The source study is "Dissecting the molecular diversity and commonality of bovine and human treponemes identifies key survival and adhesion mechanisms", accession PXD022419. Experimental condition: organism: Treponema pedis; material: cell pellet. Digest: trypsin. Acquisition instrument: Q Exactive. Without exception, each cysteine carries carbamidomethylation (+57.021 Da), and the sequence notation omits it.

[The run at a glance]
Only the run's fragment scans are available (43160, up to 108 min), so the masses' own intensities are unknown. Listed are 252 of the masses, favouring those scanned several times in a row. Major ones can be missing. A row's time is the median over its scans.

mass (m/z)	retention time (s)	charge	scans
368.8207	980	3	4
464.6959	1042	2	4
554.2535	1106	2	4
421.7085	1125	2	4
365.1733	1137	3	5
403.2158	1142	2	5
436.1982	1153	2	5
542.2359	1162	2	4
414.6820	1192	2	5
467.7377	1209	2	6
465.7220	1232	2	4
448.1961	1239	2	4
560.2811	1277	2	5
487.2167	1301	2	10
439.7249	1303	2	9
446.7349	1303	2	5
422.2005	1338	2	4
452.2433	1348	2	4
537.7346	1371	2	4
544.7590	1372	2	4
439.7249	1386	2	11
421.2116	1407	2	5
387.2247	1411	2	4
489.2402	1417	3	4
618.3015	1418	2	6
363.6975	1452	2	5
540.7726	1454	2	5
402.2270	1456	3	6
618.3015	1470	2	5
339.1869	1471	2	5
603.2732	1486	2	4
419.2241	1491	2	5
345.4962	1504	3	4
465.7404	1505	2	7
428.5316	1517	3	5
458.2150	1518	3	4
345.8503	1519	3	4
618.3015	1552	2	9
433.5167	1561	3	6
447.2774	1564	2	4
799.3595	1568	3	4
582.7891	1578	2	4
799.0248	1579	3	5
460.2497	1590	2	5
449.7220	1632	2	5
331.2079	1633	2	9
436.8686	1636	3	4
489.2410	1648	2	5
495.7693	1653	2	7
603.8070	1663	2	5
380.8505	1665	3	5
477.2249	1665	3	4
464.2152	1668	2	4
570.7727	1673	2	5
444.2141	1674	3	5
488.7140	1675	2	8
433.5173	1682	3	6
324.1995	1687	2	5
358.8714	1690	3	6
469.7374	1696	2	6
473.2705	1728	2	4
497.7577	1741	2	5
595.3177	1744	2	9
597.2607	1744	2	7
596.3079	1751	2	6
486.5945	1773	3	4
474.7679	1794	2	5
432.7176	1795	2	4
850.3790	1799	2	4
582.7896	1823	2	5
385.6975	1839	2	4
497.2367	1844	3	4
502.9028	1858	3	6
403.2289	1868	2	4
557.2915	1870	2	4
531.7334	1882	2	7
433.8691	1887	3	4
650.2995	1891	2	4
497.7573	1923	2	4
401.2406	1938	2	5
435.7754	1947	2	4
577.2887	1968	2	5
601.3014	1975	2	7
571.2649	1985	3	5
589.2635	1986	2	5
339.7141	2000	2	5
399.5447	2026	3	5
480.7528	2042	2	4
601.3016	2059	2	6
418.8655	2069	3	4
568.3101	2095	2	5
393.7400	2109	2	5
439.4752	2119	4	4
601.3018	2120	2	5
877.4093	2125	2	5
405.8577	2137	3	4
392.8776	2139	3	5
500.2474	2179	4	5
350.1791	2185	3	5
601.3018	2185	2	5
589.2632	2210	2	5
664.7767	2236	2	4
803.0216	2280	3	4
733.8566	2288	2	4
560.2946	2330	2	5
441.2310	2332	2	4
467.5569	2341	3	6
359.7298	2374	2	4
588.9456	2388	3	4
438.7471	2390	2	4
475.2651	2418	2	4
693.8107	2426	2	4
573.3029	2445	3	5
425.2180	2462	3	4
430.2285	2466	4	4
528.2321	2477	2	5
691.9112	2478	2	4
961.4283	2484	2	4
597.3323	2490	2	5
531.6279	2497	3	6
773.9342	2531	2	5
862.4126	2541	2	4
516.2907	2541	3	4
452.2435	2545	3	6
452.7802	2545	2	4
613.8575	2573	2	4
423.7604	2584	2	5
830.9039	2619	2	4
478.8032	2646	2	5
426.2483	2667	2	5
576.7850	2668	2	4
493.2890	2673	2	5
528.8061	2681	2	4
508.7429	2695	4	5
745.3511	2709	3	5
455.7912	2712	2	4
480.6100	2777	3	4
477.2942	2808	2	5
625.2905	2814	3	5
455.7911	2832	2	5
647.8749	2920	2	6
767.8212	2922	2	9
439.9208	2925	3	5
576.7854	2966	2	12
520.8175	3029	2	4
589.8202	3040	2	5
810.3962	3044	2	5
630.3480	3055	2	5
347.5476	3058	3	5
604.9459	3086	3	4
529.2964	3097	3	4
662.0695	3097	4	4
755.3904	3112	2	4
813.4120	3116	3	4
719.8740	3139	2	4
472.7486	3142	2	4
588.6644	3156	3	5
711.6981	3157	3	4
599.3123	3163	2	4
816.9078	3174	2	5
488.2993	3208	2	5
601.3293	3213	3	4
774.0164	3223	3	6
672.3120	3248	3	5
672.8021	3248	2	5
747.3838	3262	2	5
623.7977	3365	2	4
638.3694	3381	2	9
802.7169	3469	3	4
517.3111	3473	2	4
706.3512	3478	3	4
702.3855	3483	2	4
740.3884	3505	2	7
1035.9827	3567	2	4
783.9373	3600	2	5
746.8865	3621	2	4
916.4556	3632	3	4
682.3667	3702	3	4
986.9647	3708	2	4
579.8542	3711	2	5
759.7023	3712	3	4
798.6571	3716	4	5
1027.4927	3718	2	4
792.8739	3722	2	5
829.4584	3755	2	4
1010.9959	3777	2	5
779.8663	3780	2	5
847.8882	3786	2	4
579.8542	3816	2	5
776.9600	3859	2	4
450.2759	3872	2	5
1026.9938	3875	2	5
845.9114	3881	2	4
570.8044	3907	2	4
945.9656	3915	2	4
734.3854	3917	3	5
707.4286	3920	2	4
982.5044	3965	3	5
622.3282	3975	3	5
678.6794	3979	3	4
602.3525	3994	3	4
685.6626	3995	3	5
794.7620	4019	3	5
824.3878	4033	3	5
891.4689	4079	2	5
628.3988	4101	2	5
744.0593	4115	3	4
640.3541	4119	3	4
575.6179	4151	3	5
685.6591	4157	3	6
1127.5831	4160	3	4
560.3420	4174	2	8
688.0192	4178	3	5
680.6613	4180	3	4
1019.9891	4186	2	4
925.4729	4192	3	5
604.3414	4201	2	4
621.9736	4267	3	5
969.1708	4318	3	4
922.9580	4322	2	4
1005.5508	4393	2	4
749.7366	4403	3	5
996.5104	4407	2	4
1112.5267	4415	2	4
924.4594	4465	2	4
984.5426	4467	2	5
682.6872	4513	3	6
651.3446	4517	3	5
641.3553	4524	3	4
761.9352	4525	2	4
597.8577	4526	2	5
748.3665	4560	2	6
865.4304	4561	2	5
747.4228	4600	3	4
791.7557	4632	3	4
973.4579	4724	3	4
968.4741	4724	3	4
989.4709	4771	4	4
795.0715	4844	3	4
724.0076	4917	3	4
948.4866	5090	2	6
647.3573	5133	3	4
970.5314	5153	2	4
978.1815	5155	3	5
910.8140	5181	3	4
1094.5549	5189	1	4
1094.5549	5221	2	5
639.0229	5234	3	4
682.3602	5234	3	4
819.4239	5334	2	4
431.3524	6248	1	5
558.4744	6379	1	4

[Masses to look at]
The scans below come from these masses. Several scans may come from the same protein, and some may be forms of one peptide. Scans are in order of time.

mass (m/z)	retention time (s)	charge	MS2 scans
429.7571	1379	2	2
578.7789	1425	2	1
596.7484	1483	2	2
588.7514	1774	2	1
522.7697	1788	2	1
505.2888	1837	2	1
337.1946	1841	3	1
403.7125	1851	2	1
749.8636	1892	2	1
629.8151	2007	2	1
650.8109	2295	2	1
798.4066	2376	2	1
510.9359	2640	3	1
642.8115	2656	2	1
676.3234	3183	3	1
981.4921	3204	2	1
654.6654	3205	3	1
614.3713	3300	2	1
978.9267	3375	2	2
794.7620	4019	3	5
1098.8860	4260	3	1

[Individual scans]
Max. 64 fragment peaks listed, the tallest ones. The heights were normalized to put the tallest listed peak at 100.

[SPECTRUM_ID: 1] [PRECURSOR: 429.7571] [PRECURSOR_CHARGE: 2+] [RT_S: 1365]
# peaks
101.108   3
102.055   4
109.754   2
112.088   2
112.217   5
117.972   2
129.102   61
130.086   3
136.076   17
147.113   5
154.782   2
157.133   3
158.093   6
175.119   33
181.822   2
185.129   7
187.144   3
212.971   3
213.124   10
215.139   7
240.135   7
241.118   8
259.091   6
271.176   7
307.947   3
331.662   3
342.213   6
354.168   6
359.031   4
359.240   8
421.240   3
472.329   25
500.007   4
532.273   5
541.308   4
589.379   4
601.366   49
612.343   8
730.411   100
Suggested sequence: KEEIAIR
Estimated probability: 0.99
Competing matches: none in contention
From: Small ribosomal subunit protein uS2 (rpsB, S5ZWA0, Treponema pedis)
Assigned peaks: 175.119 = y1, 359.240 = y3, 472.329 = y4, 601.366 = y5, 730.411 = y6, 158.093 = y1-NH3, 271.176 = y2-NH3, 342.213 = y3-NH3, 240.135 = b2-H2O, 241.118 = b2-NH3, 101.108 = a1, 421.240 = parent-NH3^2, 157.133 = internal IA-CO, 185.129 = internal IA, 259.091 = internal EE, 102.055 = imm(E), 112.088 = imm(R-NH3)

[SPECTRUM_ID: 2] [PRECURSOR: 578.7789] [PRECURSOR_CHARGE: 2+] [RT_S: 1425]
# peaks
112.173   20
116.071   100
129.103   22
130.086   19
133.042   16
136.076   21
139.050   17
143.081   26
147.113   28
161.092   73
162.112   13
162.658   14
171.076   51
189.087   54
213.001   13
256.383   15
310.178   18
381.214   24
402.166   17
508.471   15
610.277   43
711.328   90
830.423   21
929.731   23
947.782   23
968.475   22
Suggested sequence: STSGLTGGDAYK
Estimated probability: 0.99
Competing matches: none in contention
From: L-serine dehydratase (sdhA, S5ZJJ8, Treponema pedis)
Assigned peaks: 147.113 = y1, 310.178 = y2, 381.214 = y3, 610.277 = y6, 711.328 = y7, 968.475 = y10, 189.087 = b2, 129.103 = y1-H2O, 130.086 = y1-NH3, 171.076 = b2-H2O, 161.092 = a2, 136.076 = imm(Y)

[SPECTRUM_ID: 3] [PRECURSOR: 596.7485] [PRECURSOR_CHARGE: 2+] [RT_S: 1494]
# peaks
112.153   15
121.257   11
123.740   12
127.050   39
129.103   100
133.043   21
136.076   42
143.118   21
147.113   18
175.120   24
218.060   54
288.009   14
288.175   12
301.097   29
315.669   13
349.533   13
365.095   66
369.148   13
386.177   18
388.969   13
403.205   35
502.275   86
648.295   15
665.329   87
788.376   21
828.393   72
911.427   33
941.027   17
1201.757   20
Suggested sequence: CGM(ox)YYVNNR
Estimated probability: 0.99
Competing matches: none in contention
From: Small ribosomal subunit protein uS2 (rpsB, S5ZWA0, Treponema pedis)
Assigned peaks: 175.120 = y1, 403.205 = y3, 502.275 = y4, 665.329 = y5, 828.393 = y6, 218.060 = b2, 365.095 = b3, 386.177 = y3-NH3, 301.097 = b3-CH4SO, 133.043 = a1, 136.076 = imm(Y)

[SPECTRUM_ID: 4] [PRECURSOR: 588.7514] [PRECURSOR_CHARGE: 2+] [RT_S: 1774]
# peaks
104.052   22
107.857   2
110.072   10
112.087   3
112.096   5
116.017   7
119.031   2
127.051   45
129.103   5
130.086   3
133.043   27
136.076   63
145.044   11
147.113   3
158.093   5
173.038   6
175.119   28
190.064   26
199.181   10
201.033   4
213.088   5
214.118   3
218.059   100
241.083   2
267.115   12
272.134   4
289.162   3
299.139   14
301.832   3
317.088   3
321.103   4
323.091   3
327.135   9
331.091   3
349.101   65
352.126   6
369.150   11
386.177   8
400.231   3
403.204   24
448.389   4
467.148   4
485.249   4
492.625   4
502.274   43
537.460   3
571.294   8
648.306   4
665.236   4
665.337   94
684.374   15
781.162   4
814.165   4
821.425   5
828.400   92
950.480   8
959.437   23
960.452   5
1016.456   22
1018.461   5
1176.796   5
Relative to scan 3, this peptide measures about 15.99 Da lighter. The peaks in common include that scan's b2, y1, y3, y4, y5 and y6. Shifted by that mass: scan 3's b3 to 349.101.
Suggested sequence: CGMYYVNNR
Estimated probability: 0.99
Competing matches: none in contention
From: Small ribosomal subunit protein uS2 (rpsB, S5ZWA0, Treponema pedis)
Assigned peaks: 175.119 = y1, 289.162 = y2, 403.204 = y3, 502.274 = y4, 665.337 = y5, 828.400 = y6, 959.437 = y7, 1016.456 = y8, 218.059 = b2, 349.101 = b3, 158.093 = y1-NH3, 272.134 = y2-NH3, 386.177 = y3-NH3, 485.249 = y4-NH3, 648.306 = y5-NH3, 331.091 = b3-H2O, 133.043 = a1, 190.064 = a2, 321.103 = a3, 214.118 = internal VN, 299.139 = internal YY-CO, 327.135 = internal YY, 104.052 = imm(M), 112.087 = imm(R-NH3), 136.076 = imm(Y)

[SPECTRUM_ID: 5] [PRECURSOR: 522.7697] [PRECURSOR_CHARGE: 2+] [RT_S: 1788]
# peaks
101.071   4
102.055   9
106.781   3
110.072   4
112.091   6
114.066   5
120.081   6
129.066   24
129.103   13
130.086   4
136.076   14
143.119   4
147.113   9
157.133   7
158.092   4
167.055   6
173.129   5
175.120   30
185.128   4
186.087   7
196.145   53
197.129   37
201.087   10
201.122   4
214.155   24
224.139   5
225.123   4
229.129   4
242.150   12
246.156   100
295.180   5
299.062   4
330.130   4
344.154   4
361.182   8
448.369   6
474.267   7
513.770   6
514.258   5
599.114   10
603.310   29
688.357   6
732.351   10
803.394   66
Suggested sequence: QIAEELDAR
Estimated probability: 0.99
Competing matches: none in contention
From: Flagellar protein FlbB (TPE_2038, S5ZPG0, Treponema pedis)
Assigned peaks: 175.120 = y1, 246.156 = y2, 361.182 = y3, 474.267 = y4, 603.310 = y5, 732.351 = y6, 803.394 = y7, 242.150 = b2, 158.092 = y1-NH3, 229.129 = y2-NH3, 344.154 = y3-NH3, 224.139 = b2-H2O, 225.123 = b2-NH3, 295.180 = b3-H2O, 101.071 = a1, 214.155 = a2, 513.770 = parent-H2O^2, 514.258 = parent-NH3^2, 157.133 = internal IA-CO, 185.128 = internal IA, 201.087 = internal AE, 330.130 = internal AEE, 102.055 = imm(E)

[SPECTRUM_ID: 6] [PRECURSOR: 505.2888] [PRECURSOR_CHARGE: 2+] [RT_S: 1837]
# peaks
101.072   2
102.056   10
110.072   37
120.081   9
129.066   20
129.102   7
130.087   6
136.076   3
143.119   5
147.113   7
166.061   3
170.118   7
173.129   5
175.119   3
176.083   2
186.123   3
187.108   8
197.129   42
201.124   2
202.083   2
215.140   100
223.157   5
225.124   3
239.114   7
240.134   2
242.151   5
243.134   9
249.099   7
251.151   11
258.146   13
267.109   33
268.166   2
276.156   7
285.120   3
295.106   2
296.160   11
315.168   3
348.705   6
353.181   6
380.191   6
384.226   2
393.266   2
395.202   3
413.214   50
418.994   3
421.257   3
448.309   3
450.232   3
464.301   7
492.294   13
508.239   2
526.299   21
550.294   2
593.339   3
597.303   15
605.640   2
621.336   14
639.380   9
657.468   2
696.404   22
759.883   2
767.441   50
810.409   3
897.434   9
Suggested sequence: EIAGLIHEK
Estimated probability: 0.99
Competing matches: none in contention
From: Small ribosomal subunit protein uS2 (rpsB, S5ZWA0, Treponema pedis)
Assigned peaks: 147.113 = y1, 276.156 = y2, 413.214 = y3, 526.299 = y4, 639.380 = y5, 696.404 = y6, 348.705 = y6^2, 767.441 = y7, 384.226 = y7^2, 243.134 = b2, 129.102 = y1-H2O, 130.087 = y1-NH3, 258.146 = y2-H2O, 395.202 = y3-H2O, 225.124 = b2-H2O, 296.160 = b3-H2O, 353.181 = b4-H2O, 102.056 = a1, 215.140 = a2, 101.072 = internal AG-CO, 129.066 = internal AG, 223.157 = internal IH-CO, 239.114 = internal HE-CO, 242.151 = internal IAG, 249.099 = internal HE-H2O, 251.151 = internal IH, 267.109 = internal HE, 380.191 = internal IHE, 421.257 = internal GLIH, 110.072 = imm(H)
Probable second peptide in the scan: ISNVFTSSR, charge 2, m/z 505.77; its peaks: 175.119 = y1, 201.124 = b2, 315.168 = b3, 450.232 = y4, 597.303 = y5, 810.409 = y7

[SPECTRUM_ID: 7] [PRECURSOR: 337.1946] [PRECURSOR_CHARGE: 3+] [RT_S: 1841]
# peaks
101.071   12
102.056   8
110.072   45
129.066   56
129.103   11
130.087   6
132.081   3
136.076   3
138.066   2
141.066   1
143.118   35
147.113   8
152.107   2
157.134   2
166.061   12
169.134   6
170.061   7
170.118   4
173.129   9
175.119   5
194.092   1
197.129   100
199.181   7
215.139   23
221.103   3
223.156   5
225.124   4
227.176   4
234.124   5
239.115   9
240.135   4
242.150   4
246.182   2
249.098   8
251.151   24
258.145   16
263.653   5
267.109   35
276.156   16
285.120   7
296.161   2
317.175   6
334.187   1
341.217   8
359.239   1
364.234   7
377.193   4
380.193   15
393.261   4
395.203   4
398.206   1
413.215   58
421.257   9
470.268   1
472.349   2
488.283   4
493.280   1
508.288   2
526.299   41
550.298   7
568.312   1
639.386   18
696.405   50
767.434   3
The same neutral mass as scan 6, at another charge and at about the same time. Shared peaks include scan 6's y1, y2, y3, y4, y5 and y6.
Suggested sequence: EIAGLIHEK
Estimated probability: 0.99
Competing matches: none in contention
From: Small ribosomal subunit protein uS2 (rpsB, S5ZWA0, Treponema pedis)
Assigned peaks: 147.113 = y1, 276.156 = y2, 413.215 = y3, 526.299 = y4, 263.653 = y4^2, 639.386 = y5, 696.405 = y6, 129.103 = y1-H2O, 130.087 = y1-NH3, 258.145 = y2-H2O, 395.203 = y3-H2O, 508.288 = y4-H2O, 225.124 = b2-H2O, 296.161 = b3-H2O, 102.056 = a1, 215.139 = a2, 101.071 = internal AG-CO, 129.066 = internal AG, 199.181 = internal LI-CO, 223.156 = internal IH-CO, 227.176 = internal LI, 239.115 = internal HE-CO, 242.150 = internal IAG, 249.098 = internal HE-H2O, 251.151 = internal IH, 267.109 = internal HE, 364.234 = internal LIH, 380.193 = internal IHE, 421.257 = internal GLIH, 493.280 = internal LIHE, 110.072 = imm(H)

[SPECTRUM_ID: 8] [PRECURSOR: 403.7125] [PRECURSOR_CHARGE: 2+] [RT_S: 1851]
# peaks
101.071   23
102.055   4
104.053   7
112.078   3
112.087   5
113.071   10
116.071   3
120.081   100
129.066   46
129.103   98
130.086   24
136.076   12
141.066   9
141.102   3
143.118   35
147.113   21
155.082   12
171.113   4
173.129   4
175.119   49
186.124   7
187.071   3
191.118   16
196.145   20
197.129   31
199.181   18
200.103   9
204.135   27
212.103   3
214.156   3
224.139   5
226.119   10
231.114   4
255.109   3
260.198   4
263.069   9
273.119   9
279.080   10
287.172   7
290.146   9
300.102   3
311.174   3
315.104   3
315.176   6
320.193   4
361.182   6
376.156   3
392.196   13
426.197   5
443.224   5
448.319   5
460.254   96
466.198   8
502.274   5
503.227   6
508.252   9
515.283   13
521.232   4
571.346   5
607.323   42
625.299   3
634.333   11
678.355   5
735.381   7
Suggested sequence: AGAFGIDR
Estimated probability: 0.99
Competing matches: none in contention
From: Flagellar hook protein FlgE (flgE, S5ZSP0, Treponema pedis)
Assigned peaks: 175.119 = y1, 290.146 = y2, 460.254 = y4, 607.323 = y5, 678.355 = y6, 735.381 = y7, 129.066 = b2, 200.103 = b3, 273.119 = y2-NH3, 443.224 = y4-NH3, 101.071 = a2, 143.118 = internal GI-CO, 171.113 = internal GI, 112.087 = imm(R-NH3), 120.081 = imm(F)

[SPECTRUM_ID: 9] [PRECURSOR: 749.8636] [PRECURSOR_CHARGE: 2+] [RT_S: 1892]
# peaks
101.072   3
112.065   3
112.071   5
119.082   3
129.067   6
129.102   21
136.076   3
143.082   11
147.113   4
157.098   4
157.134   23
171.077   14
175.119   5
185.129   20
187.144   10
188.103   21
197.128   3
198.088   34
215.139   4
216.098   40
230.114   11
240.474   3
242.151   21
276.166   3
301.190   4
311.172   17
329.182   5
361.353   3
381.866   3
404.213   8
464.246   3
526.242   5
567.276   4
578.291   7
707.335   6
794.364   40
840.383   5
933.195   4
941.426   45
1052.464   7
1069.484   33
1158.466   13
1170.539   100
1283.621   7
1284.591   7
Suggested sequence: NTITQFSENSTTR
Estimated probability: 0.99
Competing matches: none in contention
From: Flagellar hook protein FlgE (flgE, S5ZSP0, Treponema pedis)
Assigned peaks: 175.119 = y1, 276.166 = y2, 464.246 = y4, 578.291 = y5, 707.335 = y6, 794.364 = y7, 941.426 = y8, 1069.484 = y9, 1170.539 = y10, 1283.621 = y11, 216.098 = b2, 329.182 = b3, 1052.464 = y9-NH3, 526.242 = y9-H2O^2, 198.088 = b2-H2O, 311.172 = b3-H2O, 188.103 = a2, 301.190 = a3, 187.144 = internal TI-CO, 197.128 = internal TI-H2O, 215.139 = internal TI, 230.114 = internal TQ, 101.072 = imm(Q)

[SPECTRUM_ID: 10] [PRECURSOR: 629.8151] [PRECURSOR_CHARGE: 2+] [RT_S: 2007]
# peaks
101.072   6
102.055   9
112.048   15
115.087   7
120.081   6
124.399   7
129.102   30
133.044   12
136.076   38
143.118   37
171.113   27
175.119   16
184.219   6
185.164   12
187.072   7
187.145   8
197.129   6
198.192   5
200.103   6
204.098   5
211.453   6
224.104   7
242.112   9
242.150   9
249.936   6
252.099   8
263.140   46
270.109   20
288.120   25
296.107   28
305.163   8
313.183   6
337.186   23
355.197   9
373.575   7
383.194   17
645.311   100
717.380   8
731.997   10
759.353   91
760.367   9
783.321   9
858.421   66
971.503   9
Suggested sequence: EGTLVNPANGMR
Estimated probability: 0.99
Competing matches: none in contention
From: Flagellar hook protein FlgE (flgE, S5ZSP0, Treponema pedis)
Assigned peaks: 175.119 = y1, 645.311 = y6, 759.353 = y7, 858.421 = y8, 971.503 = y9, 187.072 = b2, 288.120 = b3, 270.109 = b3-H2O, 383.194 = b4-H2O, 102.055 = a1

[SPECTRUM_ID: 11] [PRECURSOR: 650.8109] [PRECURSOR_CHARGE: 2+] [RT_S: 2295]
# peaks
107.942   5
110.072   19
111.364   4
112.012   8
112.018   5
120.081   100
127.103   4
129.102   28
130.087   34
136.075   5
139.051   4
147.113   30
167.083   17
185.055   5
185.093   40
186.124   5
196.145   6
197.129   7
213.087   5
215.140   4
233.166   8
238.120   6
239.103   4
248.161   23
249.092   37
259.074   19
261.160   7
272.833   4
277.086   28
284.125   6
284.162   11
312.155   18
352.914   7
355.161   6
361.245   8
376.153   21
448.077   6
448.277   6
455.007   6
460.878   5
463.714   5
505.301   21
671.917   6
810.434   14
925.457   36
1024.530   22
Suggested sequence: M(ox)EVDGTFGSLTK
Estimated probability: 0.99
Competing matches: none in contention
From: Small ribosomal subunit protein uS2 (rpsB, S5ZWA0, Treponema pedis)
Assigned peaks: 147.113 = y1, 248.161 = y2, 361.245 = y3, 448.277 = y4, 505.301 = y5, 810.434 = y8, 925.457 = y9, 1024.530 = y10, 277.086 = b2, 376.153 = b3, 129.102 = y1-H2O, 130.087 = y1-NH3, 213.087 = b2-CH4SO, 259.074 = b2-H2O, 312.155 = b3-CH4SO, 249.092 = a2, 197.129 = internal LT-H2O, 215.140 = internal LT, 120.081 = imm(F)

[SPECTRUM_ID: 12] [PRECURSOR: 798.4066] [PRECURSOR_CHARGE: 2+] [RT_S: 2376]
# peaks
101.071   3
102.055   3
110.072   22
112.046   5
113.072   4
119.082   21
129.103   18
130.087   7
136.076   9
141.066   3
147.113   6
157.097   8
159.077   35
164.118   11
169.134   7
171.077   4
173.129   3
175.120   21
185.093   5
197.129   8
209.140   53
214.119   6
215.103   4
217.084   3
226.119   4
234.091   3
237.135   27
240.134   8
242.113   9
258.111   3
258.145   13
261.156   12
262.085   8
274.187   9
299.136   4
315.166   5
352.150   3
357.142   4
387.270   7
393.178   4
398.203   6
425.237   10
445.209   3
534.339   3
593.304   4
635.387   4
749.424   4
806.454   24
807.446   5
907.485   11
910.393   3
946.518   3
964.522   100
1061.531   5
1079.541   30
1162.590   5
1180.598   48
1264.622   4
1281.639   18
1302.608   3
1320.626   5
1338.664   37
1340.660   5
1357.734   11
Suggested sequence: TGVGTTDGTGNTFIVR
Estimated probability: 0.99
Competing matches: none in contention
From: Flagellar hook protein FlgE (flgE, S5ZSP0, Treponema pedis)
Assigned peaks: 175.120 = y1, 274.187 = y2, 387.270 = y3, 534.339 = y4, 635.387 = y5, 749.424 = y6, 806.454 = y7, 964.522 = y9, 1079.541 = y10, 1180.598 = y11, 1281.639 = y12, 1338.664 = y13, 159.077 = b2, 258.145 = b3, 315.166 = b4, 946.518 = y9-H2O, 1061.531 = y10-H2O, 1162.590 = y11-H2O, 1264.622 = y12-NH3, 141.066 = b2-H2O, 240.134 = b3-H2O, 398.203 = b5-H2O, 129.103 = internal GV-CO, 157.097 = internal GV, 214.119 = internal GVG, 217.084 = internal TD

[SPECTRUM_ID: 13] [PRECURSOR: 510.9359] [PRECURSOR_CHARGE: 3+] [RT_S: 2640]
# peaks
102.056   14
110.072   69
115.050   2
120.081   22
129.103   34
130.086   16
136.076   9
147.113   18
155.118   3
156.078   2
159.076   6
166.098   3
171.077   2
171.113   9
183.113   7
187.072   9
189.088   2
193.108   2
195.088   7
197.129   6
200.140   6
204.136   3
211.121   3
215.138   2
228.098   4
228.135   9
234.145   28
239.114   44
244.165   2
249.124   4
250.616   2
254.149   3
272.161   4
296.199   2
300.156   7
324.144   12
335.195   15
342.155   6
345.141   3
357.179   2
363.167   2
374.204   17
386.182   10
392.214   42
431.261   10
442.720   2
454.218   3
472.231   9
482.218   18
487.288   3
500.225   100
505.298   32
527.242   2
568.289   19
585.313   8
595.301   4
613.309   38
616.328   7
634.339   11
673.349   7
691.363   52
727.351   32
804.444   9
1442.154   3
Suggested sequence: HTFNINLGEIGTSK
Estimated probability: 0.99
Competing matches: none in contention
From: Flagellar hook protein FlgE (flgE, S5ZSP0, Treponema pedis)
Assigned peaks: 147.113 = y1, 234.145 = y2, 335.195 = y3, 392.214 = y4, 505.298 = y5, 634.339 = y6, 691.363 = y7, 804.444 = y8, 239.114 = b2, 386.182 = b3, 500.225 = b4, 250.616 = b4^2, 613.309 = b5, 727.351 = b6, 129.103 = y1-H2O, 130.086 = y1-NH3, 374.204 = y4-H2O, 487.288 = y5-H2O, 616.328 = y6-H2O, 673.349 = y7-H2O, 482.218 = b4-H2O, 595.301 = b5-H2O, 211.121 = a2, 472.231 = a4, 585.313 = a5, 159.076 = internal GT, 171.077 = internal TS-H2O, 171.113 = internal LG, 187.072 = internal GE, 189.088 = internal TS, 200.140 = internal NI-CO, 228.135 = internal NI, 249.124 = internal TF, 254.149 = internal IGT-H2O, 272.161 = internal IGT, 300.156 = internal LGE, 357.179 = internal GEIG, 363.167 = internal TFN, 102.056 = imm(E), 110.072 = imm(H), 120.081 = imm(F)

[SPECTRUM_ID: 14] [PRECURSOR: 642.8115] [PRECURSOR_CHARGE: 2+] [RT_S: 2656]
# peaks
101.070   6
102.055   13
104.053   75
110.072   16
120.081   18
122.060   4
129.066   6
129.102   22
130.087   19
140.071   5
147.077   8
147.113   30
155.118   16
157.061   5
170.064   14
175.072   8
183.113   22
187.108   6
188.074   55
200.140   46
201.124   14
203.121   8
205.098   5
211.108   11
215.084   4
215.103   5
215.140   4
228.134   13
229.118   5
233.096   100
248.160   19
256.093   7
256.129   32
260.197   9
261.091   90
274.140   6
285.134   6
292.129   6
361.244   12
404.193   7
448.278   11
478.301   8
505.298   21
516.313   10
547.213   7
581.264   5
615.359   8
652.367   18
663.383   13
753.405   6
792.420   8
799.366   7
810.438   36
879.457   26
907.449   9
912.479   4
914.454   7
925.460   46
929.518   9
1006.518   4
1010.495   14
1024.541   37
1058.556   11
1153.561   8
Compared with scan 11, the neutral mass is about 16.00 Da lighter. Shared peaks include that scan's y1, y2, y3, y4, y5, y8, y9 and y10. Shifted by that mass: scan 11's b2 to 261.091.
Suggested sequence: MEVDGTFGSLTK
Estimated probability: 0.99
Competing matches: none in contention
From: Small ribosomal subunit protein uS2 (rpsB, S5ZWA0, Treponema pedis)
Assigned peaks: 147.113 = y1, 248.160 = y2, 361.244 = y3, 448.278 = y4, 505.298 = y5, 652.367 = y6, 810.438 = y8, 925.460 = y9, 1024.541 = y10, 1153.561 = y11, 261.091 = b2, 129.102 = y1-H2O, 130.087 = y1-NH3, 792.420 = y8-H2O, 907.449 = y9-H2O, 1006.518 = y10-H2O, 233.096 = a2, 183.113 = internal SL-H2O, 187.108 = internal VD-CO, 201.124 = internal SL, 205.098 = internal FG, 211.108 = internal EV-H2O, 215.103 = internal VD, 215.140 = internal LT, 229.118 = internal EV, 292.129 = internal FGS, 102.055 = imm(E), 104.053 = imm(M), 120.081 = imm(F)

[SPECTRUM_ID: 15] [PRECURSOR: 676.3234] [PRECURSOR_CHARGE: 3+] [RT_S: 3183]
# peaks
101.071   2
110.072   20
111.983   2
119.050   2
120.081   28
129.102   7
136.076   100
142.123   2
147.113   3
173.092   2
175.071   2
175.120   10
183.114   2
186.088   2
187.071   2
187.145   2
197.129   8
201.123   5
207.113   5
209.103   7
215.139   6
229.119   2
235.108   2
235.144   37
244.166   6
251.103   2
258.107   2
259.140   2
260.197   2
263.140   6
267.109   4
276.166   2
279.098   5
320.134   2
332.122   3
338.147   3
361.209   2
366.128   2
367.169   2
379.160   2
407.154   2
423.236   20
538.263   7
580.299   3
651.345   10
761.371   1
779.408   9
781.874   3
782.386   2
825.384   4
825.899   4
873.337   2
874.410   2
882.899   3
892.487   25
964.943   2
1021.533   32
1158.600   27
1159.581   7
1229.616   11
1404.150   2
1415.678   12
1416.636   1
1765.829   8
Suggested sequence: VYDSFGEAHELQIDFTR
Estimated probability: 0.99
Competing matches: none in contention
From: Flagellar hook protein FlgE (flgE, S5ZSP0, Treponema pedis)
Assigned peaks: 175.120 = y1, 276.166 = y2, 423.236 = y3, 538.263 = y4, 651.345 = y5, 779.408 = y6, 892.487 = y7, 1021.533 = y8, 1158.600 = y9, 1229.616 = y10, 1415.678 = y12, 781.874 = y13^2, 825.384 = y14^2, 882.899 = y15^2, 263.140 = b2, 259.140 = y2-NH3, 874.410 = y15-NH3^2, 235.144 = a2, 187.071 = internal GE, 201.123 = internal ID-CO, 207.113 = internal SF-CO, 209.103 = internal AH, 229.119 = internal ID, 235.108 = internal SF, 251.103 = internal YD-CO, 258.107 = internal GEA, 267.109 = internal HE, 279.098 = internal YD, 320.134 = internal EAH-H2O, 338.147 = internal EAH, 366.128 = internal YDS, 407.154 = internal DSFG, 101.071 = imm(Q), 110.072 = imm(H), 120.081 = imm(F), 136.076 = imm(Y)

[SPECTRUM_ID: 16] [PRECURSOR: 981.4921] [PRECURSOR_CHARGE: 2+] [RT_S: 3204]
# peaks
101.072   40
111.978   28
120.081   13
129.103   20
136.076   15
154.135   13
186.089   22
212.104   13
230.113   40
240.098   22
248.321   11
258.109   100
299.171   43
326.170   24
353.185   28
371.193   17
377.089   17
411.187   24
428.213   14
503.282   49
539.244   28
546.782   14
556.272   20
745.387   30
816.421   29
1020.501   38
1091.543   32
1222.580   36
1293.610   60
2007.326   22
Suggested sequence: QEIGQIAMAGFANQGGLEK
Estimated probability: 0.99
Competing matches: none in contention
From: Flagellar hook protein FlgE (flgE, S5ZSP0, Treponema pedis)
Assigned peaks: 503.282 = y5, 745.387 = y7, 816.421 = y8, 1020.501 = y10, 1091.543 = y11, 1222.580 = y12, 1293.610 = y13, 258.109 = b2, 371.193 = b3, 428.213 = b4, 556.272 = b5, 129.103 = y1-H2O, 240.098 = b2-H2O, 353.185 = b3-H2O, 411.187 = b4-NH3, 539.244 = b5-NH3, 101.072 = a1, 230.113 = a2, 186.089 = internal GQ, 299.171 = internal IGQ, 120.081 = imm(F)

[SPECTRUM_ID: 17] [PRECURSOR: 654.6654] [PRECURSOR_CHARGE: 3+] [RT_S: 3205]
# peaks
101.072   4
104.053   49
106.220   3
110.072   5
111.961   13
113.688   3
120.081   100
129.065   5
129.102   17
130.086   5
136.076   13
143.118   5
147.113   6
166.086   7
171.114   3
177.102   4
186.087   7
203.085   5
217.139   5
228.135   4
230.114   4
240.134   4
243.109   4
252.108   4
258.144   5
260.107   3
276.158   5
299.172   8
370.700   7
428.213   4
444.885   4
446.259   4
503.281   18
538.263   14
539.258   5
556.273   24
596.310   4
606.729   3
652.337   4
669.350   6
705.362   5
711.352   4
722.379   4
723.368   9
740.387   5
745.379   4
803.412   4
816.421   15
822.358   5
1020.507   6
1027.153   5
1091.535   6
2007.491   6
The same neutral mass as scan 16, at another charge and at about the same time. Recurring here: scan 16's b4, b5, y5, y7, y8, y10 and y11.
Suggested sequence: QEIGQIAMAGFANQGGLEK
Estimated probability: 0.99
Competing matches: none in contention
From: Flagellar hook protein FlgE (flgE, S5ZSP0, Treponema pedis)
Assigned peaks: 147.113 = y1, 276.158 = y2, 446.259 = y4, 503.281 = y5, 745.379 = y7, 816.421 = y8, 1020.507 = y10, 1091.535 = y11, 428.213 = b4, 556.273 = b5, 669.350 = b6, 740.387 = b7, 129.102 = y1-H2O, 130.086 = y1-NH3, 258.144 = y2-H2O, 538.263 = b5-H2O, 652.337 = b6-NH3, 722.379 = b7-H2O, 723.368 = b7-NH3, 101.072 = a1, 230.114 = a2, 129.065 = internal AG, 143.118 = internal IG-CO, 171.114 = internal IG, 186.087 = internal GQ, 203.085 = internal AM, 228.135 = internal GGL, 243.109 = internal NQ, 260.107 = internal MAG, 299.172 = internal IGQ, 104.053 = imm(M), 120.081 = imm(F)

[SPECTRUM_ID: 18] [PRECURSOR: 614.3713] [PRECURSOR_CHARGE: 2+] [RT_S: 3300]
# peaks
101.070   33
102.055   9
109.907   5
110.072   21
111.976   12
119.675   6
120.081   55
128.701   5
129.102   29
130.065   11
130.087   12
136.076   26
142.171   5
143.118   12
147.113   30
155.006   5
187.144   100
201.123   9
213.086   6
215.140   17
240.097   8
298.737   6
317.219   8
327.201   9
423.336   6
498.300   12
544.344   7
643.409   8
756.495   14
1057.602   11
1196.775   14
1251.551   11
Suggested sequence: TIQELVNLAVK
Estimated probability: 0.99
Competing matches: none in contention
From: L-serine dehydratase (sdhA, S5ZJJ8, Treponema pedis)
Assigned peaks: 147.113 = y1, 317.219 = y3, 544.344 = y5, 643.409 = y6, 756.495 = y7, 215.140 = b2, 129.102 = y1-H2O, 130.087 = y1-NH3, 498.300 = y9-H2O^2, 187.144 = a2, 327.201 = internal LVN, 101.070 = imm(Q), 102.055 = imm(E)

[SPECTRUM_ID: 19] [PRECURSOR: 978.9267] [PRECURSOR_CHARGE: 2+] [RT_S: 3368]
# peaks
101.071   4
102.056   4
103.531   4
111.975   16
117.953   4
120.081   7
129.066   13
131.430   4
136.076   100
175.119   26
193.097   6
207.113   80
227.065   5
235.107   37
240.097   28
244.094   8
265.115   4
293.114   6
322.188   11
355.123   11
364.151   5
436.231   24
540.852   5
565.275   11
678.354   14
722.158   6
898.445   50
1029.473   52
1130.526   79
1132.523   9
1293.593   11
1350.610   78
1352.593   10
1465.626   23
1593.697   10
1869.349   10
Suggested sequence: AYEQDGYTMGYLENFR
Estimated probability: 0.99
Competing matches: none in contention
From: Flagellar hook protein FlgE (flgE, S5ZSP0, Treponema pedis)
Assigned peaks: 175.119 = y1, 322.188 = y2, 436.231 = y3, 565.275 = y4, 678.354 = y5, 898.445 = y7, 1029.473 = y8, 1130.526 = y9, 1293.593 = y10, 1350.610 = y11, 1465.626 = y12, 1593.697 = y13, 235.107 = b2, 364.151 = b3, 207.113 = a2, 244.094 = internal QD, 293.114 = internal YE, 101.071 = imm(Q), 102.056 = imm(E), 120.081 = imm(F), 136.076 = imm(Y)

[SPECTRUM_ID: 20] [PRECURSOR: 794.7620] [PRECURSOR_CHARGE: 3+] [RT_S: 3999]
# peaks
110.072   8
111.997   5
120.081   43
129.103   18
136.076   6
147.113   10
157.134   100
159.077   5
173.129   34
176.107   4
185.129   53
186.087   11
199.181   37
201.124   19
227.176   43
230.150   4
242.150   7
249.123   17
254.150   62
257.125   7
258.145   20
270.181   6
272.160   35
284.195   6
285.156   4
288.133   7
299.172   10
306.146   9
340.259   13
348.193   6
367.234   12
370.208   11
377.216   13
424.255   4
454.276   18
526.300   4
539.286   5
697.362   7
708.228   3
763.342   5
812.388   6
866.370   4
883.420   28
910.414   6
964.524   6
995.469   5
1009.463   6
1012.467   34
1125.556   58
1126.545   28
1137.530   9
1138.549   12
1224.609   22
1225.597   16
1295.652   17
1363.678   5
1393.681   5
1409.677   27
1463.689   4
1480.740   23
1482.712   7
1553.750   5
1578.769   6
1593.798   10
Suggested sequence: AISLFTGVIANAVIEADNEHGLK
Estimated probability: 0.99
Competing matches: none in contention
From: Small ribosomal subunit protein uS2 (rpsB, S5ZWA0, Treponema pedis)
Assigned peaks: 147.113 = y1, 454.276 = y4, 697.362 = y6, 812.388 = y7, 883.420 = y8, 1012.467 = y9, 1125.556 = y10, 1224.609 = y11, 1295.652 = y12, 1409.677 = y13, 1480.740 = y14, 1593.798 = y15, 185.129 = b2, 272.160 = b3, 129.103 = y1-H2O, 1463.689 = y14-NH3, 254.150 = b3-H2O, 367.234 = b4-H2O, 157.134 = a2, 159.077 = internal TG, 173.129 = internal IS-CO, 186.087 = internal AN, 201.124 = internal IS, 249.123 = internal FT, 257.125 = internal ANA, 258.145 = internal TGV, 270.181 = internal GVI, 284.195 = internal VIA, 285.156 = internal NAV, 288.133 = internal FTG-H2O, 299.172 = internal IAN, 306.146 = internal FTG, 348.193 = internal SLF, 370.208 = internal IANA, 110.072 = imm(H), 120.081 = imm(F)

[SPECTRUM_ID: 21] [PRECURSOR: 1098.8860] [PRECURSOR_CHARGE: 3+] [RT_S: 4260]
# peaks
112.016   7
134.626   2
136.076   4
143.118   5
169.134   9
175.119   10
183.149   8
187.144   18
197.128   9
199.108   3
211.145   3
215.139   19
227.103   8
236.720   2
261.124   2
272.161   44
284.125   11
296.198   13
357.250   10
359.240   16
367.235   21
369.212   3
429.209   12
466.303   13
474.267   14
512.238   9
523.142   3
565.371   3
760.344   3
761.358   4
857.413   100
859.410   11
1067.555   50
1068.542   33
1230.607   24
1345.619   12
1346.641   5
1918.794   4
Suggested sequence: TLGIPVVAVVDTNCNPEGIDYPIPGNDDAIR
Estimated probability: 0.90
Competing matches: none in contention
From: Small ribosomal subunit protein uS2 (rpsB, S5ZWA0, Treponema pedis)
Assigned peaks: 175.119 = y1, 359.240 = y3, 474.267 = y4, 857.413 = y8, 429.209 = y8^2, 1067.555 = y10, 1230.607 = y11, 215.139 = b2, 272.161 = b3, 197.128 = b2-H2O, 367.235 = b4-H2O, 187.144 = a2, 183.149 = internal IP-CO, 199.108 = internal PE-CO, 211.145 = internal IP, 227.103 = internal PE, 261.124 = internal YP, 284.125 = internal PEG, 296.198 = internal PVV, 466.303 = internal PVVAV, 512.238 = internal PEGID, 565.371 = internal PVVAVV, 136.076 = imm(Y)

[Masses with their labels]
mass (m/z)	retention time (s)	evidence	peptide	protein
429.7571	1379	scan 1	KEEIAIR	rpsB
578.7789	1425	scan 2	STSGLTGGDAYK	sdhA
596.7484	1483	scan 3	CGM(ox)YYVNNR	rpsB
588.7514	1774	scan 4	CGMYYVNNR	rpsB
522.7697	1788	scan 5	QIAEELDAR	Flagellar protein FlbB (S5ZPG0)
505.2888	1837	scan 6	EIAGLIHEK	rpsB
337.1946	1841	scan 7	EIAGLIHEK	rpsB
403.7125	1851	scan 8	AGAFGIDR	flgE
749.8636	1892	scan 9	NTITQFSENSTTR	flgE
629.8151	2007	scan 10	EGTLVNPANGMR	flgE
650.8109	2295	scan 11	M(ox)EVDGTFGSLTK	rpsB
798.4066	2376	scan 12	TGVGTTDGTGNTFIVR	flgE
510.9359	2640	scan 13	HTFNINLGEIGTSK	flgE
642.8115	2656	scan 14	MEVDGTFGSLTK	rpsB
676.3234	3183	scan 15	VYDSFGEAHELQIDFTR	flgE
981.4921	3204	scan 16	QEIGQIAMAGFANQGGLEK	flgE
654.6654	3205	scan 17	QEIGQIAMAGFANQGGLEK	flgE
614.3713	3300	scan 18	TIQELVNLAVK	sdhA
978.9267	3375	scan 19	AYEQDGYTMGYLENFR	flgE
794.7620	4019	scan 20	AISLFTGVIANAVIEADNEHGLK	rpsB
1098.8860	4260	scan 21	TLGIPVVAVVDTNCNPEGIDYPIPGNDDAIR	rpsB

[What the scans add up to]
- Scans 1, 3, 4, 6, 7, 11, 14, 20 and 21: 6 peptides of Small ribosomal subunit protein uS2 (rpsB, S5ZWA0, Treponema pedis). These scans cover residues 87-95, 120-131, 133-141, 168-174 and 178-231 of its 291 residues.
- Scans 2 and 18: 2 peptides of L-serine dehydratase (sdhA, S5ZJJ8, Treponema pedis). These scans cover residues 5-15 and 64-75 of its 292 residues.
- Scans 8, 9, 10, 12, 13, 15, 16, 17 and 19: 8 peptides of Flagellar hook protein FlgE (flgE, S5ZSP0, Treponema pedis). These scans cover residues 97-116, 189-205, 231-246, 292-334 and 351-369 of its 445 residues.